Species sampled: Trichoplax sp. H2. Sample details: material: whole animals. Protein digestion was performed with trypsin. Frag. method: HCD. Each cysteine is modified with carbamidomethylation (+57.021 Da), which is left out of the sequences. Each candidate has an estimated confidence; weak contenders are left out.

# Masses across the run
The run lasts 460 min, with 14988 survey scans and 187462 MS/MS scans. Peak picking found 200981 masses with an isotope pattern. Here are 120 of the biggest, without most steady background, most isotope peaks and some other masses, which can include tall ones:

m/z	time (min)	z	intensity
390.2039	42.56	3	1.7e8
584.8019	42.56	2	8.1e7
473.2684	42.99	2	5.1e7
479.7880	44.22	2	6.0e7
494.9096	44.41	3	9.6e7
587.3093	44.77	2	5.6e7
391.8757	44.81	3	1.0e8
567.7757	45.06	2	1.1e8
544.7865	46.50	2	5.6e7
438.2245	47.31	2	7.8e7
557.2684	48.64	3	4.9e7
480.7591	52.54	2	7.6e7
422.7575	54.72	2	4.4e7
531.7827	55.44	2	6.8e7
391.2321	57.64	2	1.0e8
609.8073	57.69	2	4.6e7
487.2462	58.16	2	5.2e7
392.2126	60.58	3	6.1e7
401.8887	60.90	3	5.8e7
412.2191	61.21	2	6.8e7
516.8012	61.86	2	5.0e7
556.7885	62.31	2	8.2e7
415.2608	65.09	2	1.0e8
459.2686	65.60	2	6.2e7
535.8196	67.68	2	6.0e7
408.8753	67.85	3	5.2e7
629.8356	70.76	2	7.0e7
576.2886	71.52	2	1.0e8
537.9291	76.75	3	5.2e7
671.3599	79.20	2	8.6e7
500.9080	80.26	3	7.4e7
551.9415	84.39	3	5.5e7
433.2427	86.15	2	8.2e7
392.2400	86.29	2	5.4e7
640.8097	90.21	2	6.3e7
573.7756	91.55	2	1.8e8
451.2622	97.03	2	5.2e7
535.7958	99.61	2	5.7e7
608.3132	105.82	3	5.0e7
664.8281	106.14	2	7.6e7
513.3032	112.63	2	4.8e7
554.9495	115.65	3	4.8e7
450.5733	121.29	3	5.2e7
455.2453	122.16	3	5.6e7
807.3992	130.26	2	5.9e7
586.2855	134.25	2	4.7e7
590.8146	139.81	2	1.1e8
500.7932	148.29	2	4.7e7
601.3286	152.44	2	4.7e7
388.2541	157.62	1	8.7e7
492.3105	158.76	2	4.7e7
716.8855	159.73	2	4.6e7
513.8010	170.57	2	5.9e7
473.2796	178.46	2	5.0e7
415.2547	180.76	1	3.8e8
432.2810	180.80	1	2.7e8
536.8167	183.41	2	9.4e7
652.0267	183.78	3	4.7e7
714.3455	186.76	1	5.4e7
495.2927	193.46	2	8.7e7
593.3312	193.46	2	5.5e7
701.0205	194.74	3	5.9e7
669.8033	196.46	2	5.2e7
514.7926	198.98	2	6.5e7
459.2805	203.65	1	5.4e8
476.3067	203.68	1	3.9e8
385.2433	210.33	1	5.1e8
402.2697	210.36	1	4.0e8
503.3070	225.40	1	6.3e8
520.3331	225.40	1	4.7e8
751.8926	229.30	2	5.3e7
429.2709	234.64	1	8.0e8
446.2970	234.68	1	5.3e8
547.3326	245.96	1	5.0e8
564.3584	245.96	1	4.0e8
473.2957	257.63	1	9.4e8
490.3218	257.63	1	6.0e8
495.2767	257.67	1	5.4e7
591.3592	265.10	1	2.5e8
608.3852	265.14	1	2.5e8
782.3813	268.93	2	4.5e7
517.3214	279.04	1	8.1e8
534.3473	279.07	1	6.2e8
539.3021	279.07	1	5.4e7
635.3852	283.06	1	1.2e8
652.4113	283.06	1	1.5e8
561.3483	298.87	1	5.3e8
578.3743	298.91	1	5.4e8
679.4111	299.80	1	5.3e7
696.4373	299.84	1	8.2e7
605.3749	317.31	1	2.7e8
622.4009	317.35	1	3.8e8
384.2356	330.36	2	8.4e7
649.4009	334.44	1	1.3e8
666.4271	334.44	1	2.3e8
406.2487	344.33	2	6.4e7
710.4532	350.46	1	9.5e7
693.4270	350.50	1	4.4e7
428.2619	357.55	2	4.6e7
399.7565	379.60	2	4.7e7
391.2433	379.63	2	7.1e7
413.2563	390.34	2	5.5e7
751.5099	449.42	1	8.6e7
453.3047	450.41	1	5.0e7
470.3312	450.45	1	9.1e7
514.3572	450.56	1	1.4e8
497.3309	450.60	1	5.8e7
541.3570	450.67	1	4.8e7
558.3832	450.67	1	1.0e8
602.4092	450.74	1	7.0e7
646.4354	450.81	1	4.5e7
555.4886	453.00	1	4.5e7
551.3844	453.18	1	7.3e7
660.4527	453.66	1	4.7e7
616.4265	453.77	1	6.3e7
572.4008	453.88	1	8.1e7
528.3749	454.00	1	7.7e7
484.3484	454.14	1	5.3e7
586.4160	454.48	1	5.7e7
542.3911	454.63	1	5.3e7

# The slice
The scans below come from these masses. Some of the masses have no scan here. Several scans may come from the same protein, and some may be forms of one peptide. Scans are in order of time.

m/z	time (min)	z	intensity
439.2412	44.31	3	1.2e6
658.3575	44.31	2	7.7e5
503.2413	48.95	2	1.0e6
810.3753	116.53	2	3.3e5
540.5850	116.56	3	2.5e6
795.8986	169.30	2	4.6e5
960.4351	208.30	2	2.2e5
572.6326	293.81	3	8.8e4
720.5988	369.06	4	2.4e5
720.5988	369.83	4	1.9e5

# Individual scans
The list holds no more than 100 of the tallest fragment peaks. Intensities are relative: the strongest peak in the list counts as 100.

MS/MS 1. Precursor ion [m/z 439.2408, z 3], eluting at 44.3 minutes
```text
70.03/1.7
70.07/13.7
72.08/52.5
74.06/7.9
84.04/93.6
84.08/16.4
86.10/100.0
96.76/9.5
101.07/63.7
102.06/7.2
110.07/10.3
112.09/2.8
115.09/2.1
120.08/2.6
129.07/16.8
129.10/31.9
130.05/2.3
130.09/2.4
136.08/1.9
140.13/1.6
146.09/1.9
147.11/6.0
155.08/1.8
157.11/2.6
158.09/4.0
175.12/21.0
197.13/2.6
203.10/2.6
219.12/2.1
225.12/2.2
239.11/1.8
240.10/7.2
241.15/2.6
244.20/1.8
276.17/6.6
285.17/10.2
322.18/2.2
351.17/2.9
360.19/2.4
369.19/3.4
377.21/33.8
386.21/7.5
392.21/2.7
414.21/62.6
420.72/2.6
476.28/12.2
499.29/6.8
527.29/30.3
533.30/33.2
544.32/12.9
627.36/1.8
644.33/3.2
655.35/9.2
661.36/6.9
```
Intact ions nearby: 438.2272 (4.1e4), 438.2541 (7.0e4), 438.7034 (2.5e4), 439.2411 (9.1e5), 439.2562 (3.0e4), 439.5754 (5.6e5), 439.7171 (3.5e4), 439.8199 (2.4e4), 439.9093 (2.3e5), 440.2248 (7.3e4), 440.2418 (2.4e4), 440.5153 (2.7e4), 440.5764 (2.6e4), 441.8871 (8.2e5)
Suggested sequence: RQELQQGVTTR, probability 99%
Peak labels: Imm-V at 72.08 | Imm-T at 74.06 | Imm-E-H2O at 84.04 | Imm-L/I at 86.10 | Imm-Q at 101.07 | Imm-E at 102.06 | Imm-R-NH3 at 112.09 | y1-H2O at 157.11 | y1-NH3 at 158.09 | y1 at 175.12 | int. TT at 203.10 | y2 at 276.17 | b2 at 285.17 | y6-H2O++ at 322.18 | y3-NH3 at 360.19 | y3 at 377.21 | a3 at 386.21 | b6++ at 392.21 | b3 at 414.21 | b7++ at 420.72 | y4 at 476.28 | a4 at 499.29 | b4 at 527.29 | y5 at 533.30 | y6-NH3 at 644.33 | b5 at 655.35 | y6 at 661.36

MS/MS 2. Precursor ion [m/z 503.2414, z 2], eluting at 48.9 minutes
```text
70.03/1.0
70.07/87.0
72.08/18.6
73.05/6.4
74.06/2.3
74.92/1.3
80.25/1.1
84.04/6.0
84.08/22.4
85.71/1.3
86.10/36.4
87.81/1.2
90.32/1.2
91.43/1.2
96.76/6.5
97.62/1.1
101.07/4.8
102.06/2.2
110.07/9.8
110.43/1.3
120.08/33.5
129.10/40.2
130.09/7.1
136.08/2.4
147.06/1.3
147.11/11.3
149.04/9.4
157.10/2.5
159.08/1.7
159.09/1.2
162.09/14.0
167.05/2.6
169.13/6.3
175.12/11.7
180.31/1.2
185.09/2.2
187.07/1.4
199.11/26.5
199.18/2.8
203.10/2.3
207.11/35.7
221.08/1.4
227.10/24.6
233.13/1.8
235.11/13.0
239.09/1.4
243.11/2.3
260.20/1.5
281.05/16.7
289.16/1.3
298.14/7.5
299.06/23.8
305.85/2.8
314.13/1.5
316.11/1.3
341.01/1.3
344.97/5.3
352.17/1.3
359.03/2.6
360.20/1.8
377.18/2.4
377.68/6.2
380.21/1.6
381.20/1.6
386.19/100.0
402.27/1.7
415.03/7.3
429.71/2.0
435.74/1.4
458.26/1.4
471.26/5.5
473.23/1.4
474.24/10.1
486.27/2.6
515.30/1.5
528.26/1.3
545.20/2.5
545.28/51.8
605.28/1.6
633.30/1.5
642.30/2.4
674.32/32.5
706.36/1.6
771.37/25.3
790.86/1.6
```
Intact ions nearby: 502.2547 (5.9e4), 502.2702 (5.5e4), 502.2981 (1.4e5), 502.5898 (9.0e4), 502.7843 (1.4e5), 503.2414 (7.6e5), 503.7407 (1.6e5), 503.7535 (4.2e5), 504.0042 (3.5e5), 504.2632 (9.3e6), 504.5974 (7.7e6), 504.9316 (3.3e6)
Suggested sequence: FSPEANANR, probability 99%
Peak labels: Imm-P at 70.07 | Imm-E-H2O at 84.04 | Imm-E at 102.06 | Imm-F at 120.08 | int. SP-CO at 157.10 | y1 at 175.12 | int. SP at 185.09 | int. PE-CO at 199.11 | a2 at 207.11 | int. PE at 227.10 | b2 at 235.11 | y2 at 289.16 | int. PEA at 298.14 | int. SPE at 314.13 | y3 at 360.20 | y7-H2O++ at 377.18 | y7-NH3++ at 377.68 | y7++ at 386.19 | y8++ at 429.71 | y4 at 474.24 | y5 at 545.28 | y6 at 674.32 | y7 at 771.37

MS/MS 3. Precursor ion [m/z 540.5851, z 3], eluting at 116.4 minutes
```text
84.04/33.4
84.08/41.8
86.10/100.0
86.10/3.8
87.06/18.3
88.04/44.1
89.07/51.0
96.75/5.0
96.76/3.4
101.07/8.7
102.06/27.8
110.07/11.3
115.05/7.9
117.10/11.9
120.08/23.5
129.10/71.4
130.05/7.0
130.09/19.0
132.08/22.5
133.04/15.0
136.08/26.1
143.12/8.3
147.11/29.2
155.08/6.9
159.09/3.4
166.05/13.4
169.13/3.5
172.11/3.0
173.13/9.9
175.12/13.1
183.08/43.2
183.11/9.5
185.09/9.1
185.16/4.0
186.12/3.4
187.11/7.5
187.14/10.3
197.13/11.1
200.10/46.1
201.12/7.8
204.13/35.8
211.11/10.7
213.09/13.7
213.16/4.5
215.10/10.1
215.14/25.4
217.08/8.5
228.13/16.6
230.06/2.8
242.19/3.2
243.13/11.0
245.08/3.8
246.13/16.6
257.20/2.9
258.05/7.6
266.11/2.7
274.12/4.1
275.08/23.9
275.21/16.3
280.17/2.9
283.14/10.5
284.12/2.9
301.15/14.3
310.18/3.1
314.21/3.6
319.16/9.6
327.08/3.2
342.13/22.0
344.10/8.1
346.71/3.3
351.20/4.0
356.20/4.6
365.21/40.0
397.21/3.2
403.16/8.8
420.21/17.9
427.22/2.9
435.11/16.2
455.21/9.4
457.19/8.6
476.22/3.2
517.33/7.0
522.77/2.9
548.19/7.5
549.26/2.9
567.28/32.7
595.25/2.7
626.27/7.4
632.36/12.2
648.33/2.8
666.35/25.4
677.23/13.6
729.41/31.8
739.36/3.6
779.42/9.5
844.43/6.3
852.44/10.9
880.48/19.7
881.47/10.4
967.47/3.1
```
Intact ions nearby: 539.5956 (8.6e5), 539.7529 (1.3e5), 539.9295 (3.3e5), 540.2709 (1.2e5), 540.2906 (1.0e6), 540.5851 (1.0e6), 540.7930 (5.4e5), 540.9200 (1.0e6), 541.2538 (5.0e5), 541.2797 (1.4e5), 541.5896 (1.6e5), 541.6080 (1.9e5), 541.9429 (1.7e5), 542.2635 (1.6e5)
Suggested sequence: NCCLEVDPDEIKK, probability 99%
Peak labels: Imm-E-H2O at 84.04 | Imm-K-NH3 at 84.08 | Imm-L/I at 86.10 | a1 at 87.06 | Imm-D at 88.04 | Imm-E at 102.06 | y1-H2O at 129.10 | y1-NH3 at 130.09 | Imm-C(cam) at 133.04 | y1 at 147.11 | y2-H2O at 257.20 | b2-NH3 at 258.05 | b2 at 275.08 | y2 at 275.21 | int. PDE at 342.13 | y6-H2O++ at 356.20 | y6++ at 365.21 | int. CLE at 403.16 | b3 at 435.11 | int. PDEI at 455.21 | y4 at 517.33 | b4 at 548.19 | y5 at 632.36 | b5 at 677.23 | y6 at 729.41 | y7 at 844.43
Further peaks fit a co-eluting peptide: AQTLVFTDGK, charge 2, m/z 540.29; its peaks: b2 at 200.10 | y2 at 204.13 | b3 at 301.15 | y3 at 319.16 | y4 at 420.21 | y5 at 567.28 | y6 at 666.35 | y7 at 779.42

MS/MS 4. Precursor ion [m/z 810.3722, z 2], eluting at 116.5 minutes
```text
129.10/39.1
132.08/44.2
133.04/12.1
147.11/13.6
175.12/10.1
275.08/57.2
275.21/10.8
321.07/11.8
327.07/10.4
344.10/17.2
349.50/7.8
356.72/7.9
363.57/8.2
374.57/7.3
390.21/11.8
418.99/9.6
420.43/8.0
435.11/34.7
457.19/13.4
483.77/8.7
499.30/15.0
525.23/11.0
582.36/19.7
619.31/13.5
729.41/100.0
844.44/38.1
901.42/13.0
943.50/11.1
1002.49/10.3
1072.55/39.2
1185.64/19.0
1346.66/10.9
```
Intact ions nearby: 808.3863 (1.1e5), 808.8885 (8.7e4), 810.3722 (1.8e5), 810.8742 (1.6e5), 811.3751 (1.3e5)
Same neutral mass as scan 3, in a different charge state and at about the same time. The peaks in common include scan 3's b2, b3, y1, y2, y6 and y7.
Suggested sequence: NCCLEVDPDEIKK, probability 99%
Peak labels: y1-H2O at 129.10 | Imm-C(cam) at 133.04 | y1 at 147.11 | b2 at 275.08 | y2 at 275.21 | int. CC at 321.07 | b3 at 435.11 | y6 at 729.41 | y7 at 844.44 | y8 at 943.50 | y9 at 1072.55 | y10 at 1185.64

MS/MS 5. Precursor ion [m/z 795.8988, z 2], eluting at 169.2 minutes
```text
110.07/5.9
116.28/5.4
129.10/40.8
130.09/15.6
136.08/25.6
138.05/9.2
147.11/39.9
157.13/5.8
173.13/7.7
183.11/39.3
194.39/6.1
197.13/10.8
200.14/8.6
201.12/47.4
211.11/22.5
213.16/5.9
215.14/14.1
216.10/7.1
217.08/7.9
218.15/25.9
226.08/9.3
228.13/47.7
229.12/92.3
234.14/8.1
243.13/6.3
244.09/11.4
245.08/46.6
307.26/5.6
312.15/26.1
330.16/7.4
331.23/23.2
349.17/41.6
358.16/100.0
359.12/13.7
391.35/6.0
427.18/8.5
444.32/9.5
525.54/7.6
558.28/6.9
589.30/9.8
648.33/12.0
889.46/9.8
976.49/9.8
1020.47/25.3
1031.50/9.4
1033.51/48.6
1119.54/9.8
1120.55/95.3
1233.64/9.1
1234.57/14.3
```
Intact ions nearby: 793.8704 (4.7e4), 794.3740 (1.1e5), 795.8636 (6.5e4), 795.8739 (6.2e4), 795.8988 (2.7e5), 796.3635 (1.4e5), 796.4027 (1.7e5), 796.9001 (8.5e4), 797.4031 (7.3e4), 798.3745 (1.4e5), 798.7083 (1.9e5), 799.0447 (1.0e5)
Suggested sequence: IDELSGSDDSQLLAK, probability 99%
Peak labels: y1-H2O at 129.10 | y1-NH3 at 130.09 | y1 at 147.11 | y2-H2O at 200.14 | a2 at 201.12 | b2-H2O at 211.11 | int. EL-CO at 215.14 | int. SQ at 216.10 | int. DE-CO at 217.08 | y2 at 218.15 | b2 at 229.12 | int. EL at 243.13 | int. DE at 245.08 | a3 at 330.16 | y3 at 331.23 | b3 at 358.16 | y4 at 444.32 | b5 at 558.28 | y8 at 889.46 | y9 at 976.49 | y10 at 1033.51 | y11 at 1120.55 | y12 at 1233.64

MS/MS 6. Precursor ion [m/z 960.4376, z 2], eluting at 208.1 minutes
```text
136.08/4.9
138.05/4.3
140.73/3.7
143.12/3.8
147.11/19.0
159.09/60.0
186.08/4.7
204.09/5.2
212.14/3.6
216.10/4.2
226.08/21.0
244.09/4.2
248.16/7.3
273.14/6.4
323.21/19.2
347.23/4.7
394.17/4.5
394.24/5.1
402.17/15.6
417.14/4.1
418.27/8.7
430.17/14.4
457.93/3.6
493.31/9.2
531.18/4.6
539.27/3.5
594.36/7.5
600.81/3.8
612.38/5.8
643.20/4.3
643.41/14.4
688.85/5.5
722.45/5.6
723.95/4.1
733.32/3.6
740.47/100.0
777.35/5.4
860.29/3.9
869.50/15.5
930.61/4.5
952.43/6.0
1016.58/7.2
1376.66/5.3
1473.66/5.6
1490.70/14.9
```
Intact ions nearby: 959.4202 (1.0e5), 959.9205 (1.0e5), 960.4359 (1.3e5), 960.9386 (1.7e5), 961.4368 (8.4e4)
Suggested sequence: [Acetyl]-SNWDDEDFEPPKAVTK, probability 99%
Peak labels: y1 at 147.11 | Imm-W at 159.09 | a2 at 216.10 | b2-H2O at 226.08 | b2 at 244.09 | y2 at 248.16 | int. PPK at 323.21 | y3 at 347.23 | int. PPKA at 394.24 | a3 at 402.17 | int. WDD at 417.14 | y4 at 418.27 | b3 at 430.17 | int. PPKAV at 493.31 | int. NWDD at 531.18 | int. PPKAVT at 594.36 | b5-NH3 at 643.20 | y6 at 643.41 | y7-H2O at 722.45 | y7 at 740.47 | y8 at 869.50 | y9 at 1016.58 | y13-NH3 at 1473.66 | y13 at 1490.70

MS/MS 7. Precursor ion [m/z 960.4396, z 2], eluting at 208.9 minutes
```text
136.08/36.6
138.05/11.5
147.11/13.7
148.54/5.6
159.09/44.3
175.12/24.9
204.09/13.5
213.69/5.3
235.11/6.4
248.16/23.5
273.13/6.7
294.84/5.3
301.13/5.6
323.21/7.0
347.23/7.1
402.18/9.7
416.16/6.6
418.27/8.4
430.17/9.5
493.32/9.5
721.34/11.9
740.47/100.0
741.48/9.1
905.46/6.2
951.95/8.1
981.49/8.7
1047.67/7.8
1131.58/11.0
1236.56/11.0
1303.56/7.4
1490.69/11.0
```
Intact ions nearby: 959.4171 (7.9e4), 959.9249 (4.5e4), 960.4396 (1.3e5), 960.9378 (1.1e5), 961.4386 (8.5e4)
Same precursor as scan 6. The peaks in common include scan 6's b3, y1, y2, y3, y4, y7 and y13.
Suggested sequence: [Acetyl]-SNWDDEDFEPPKAVTK, probability 90%
Peak labels: y1 at 147.11 | Imm-W at 159.09 | y2 at 248.16 | int. NW-CO at 273.13 | int. NW at 301.13 | int. PPK at 323.21 | y3 at 347.23 | a3 at 402.18 | int. NWD at 416.16 | y4 at 418.27 | b3 at 430.17 | y7 at 740.47 | y13 at 1490.69

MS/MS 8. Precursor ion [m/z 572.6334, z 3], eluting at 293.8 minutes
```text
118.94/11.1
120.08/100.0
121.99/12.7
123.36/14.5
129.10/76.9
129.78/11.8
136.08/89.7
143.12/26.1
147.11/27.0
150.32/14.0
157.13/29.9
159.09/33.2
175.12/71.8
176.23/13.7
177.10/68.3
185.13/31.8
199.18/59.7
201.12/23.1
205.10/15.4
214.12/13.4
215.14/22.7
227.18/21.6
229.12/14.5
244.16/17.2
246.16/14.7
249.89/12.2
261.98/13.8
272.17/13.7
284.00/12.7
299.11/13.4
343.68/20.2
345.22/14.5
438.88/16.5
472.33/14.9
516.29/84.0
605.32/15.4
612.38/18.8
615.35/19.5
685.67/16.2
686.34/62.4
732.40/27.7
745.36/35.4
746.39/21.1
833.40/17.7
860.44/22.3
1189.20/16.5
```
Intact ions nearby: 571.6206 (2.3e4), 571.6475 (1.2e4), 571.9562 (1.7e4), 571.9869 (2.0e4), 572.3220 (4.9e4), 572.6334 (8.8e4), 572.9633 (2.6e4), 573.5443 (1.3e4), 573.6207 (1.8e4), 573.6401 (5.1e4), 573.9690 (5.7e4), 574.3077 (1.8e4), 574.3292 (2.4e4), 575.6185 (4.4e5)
Suggested sequence: no confident match

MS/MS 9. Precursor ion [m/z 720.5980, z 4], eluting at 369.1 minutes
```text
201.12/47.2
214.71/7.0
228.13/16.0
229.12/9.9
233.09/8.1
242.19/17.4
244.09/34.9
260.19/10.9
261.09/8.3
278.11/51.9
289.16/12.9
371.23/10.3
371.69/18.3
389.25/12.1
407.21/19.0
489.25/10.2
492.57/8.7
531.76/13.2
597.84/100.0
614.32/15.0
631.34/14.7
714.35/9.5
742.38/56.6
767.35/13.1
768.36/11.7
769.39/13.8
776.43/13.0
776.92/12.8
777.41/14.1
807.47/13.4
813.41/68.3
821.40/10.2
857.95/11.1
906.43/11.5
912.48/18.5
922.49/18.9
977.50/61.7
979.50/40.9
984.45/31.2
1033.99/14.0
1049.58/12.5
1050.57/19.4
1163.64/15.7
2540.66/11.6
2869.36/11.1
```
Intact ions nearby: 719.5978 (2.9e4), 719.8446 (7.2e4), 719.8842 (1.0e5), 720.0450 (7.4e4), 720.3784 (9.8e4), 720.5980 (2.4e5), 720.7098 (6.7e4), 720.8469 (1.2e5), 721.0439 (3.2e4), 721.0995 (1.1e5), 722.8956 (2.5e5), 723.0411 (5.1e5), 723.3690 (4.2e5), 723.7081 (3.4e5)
Suggested sequence: KLEDQQAVEDADMENIQDTFGINKK, probability 99%
Peak labels: b2 at 242.19 | b3 at 371.23 | b6++ at 371.69 | y3 at 389.25 | b7++ at 407.21 | b5 at 614.32 | b6 at 742.38 | y13++ at 769.39 | y7 at 807.47 | b7 at 813.41 | b8 at 912.48 | y8 at 922.49 | y17++ at 984.45 | y18++ at 1033.99 | y9 at 1050.57 | y10 at 1163.64

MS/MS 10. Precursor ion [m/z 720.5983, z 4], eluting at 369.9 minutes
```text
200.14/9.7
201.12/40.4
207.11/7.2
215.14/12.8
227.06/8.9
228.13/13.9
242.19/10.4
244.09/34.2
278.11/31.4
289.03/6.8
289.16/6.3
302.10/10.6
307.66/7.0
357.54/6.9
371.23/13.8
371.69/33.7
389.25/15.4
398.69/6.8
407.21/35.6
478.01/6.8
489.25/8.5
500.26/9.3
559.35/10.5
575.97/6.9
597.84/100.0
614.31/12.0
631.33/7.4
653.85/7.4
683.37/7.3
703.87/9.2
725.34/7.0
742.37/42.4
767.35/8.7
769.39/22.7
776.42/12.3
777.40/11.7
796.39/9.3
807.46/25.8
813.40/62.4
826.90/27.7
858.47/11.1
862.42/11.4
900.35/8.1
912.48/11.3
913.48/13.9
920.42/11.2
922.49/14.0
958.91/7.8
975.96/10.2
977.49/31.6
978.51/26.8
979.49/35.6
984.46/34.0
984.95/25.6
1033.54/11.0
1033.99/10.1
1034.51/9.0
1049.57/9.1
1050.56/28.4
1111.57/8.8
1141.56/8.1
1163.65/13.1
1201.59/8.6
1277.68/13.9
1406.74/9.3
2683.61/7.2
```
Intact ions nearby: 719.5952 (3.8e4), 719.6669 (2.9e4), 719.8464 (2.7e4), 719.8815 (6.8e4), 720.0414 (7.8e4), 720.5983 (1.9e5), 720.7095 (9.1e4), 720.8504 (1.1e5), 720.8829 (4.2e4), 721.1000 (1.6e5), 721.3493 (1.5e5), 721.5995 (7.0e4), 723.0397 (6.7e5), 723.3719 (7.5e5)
The same precursor as scan 9. Recurring here: scan 9's y3, y7, y8, y9, y10, y13++, y17++ and y18++.
Suggested sequence: KLEDQQAVEDADMENIQDTFGINKK, probability 99%
Peak labels: int. NI-CO at 200.14 | int. NI at 228.13 | b2 at 242.19 | int. DQ at 244.09 | int. DAD at 302.10 | b5++ at 307.66 | b3 at 371.23 | b6++ at 371.69 | y3 at 389.25 | b7-NH3++ at 398.69 | b7++ at 407.21 | y5 at 559.35 | b5 at 614.31 | y12++ at 703.87 | b6-NH3 at 725.34 | b6 at 742.37 | y13++ at 769.39 | b7-NH3 at 796.39 | y7 at 807.46 | b7 at 813.40 | y14++ at 826.90 | y15++ at 862.42 | b8 at 912.48 | y8 at 922.49 | y17-NH3++ at 975.96 | y17++ at 984.46 | y9-NH3 at 1033.54 | y18++ at 1033.99 | y9 at 1050.56 | y10 at 1163.65 | y11 at 1277.68 | y12 at 1406.74

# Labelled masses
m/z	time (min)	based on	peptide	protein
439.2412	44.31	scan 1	RQELQQGVTTR	Cytochrome P450 (B3RU51)
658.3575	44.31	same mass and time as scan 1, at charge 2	RQELQQGVTTR	Cytochrome P450 (B3RU51)
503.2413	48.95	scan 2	FSPEANANR	Cytochrome P450 (B3RU51)
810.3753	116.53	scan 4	NCCLEVDPDEIKK	Eukaryotic translation initiation factor 3 subunit J (B3RRU4)
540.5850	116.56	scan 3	NCCLEVDPDEIKK	Eukaryotic translation initiation factor 3 subunit J (B3RRU4)
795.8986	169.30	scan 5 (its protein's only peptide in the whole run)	IDELSGSDDSQLLAK	Thioredoxin (B3SD59) (rests on one peptide)
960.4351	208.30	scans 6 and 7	[Acetyl]-SNWDDEDFEPPKAVTK	Eukaryotic translation initiation factor 3 subunit J (B3RRU4)
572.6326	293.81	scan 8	unknown	-
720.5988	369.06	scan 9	KLEDQQAVEDADMENIQDTFGINKK	Eukaryotic translation initiation factor 3 subunit J (B3RRU4)
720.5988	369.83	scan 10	KLEDQQAVEDADMENIQDTFGINKK	Eukaryotic translation initiation factor 3 subunit J (B3RRU4)

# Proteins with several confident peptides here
- Scans 1 and 2: 2 peptides of Cytochrome P450 (TRIADDRAFT_24436, B3RU51, Trichoplax adhaerens). These scans cover residues 257-267 and 412-420 of its 491 residues.
- Scans 3, 4, 6, 7, 9 and 10: 3 peptides of Eukaryotic translation initiation factor 3 subunit J (TRIADDRAFT_54369, B3RRU4, Trichoplax adhaerens). These scans cover residues 2-17, 97-121 and 164-176 of its 225 residues.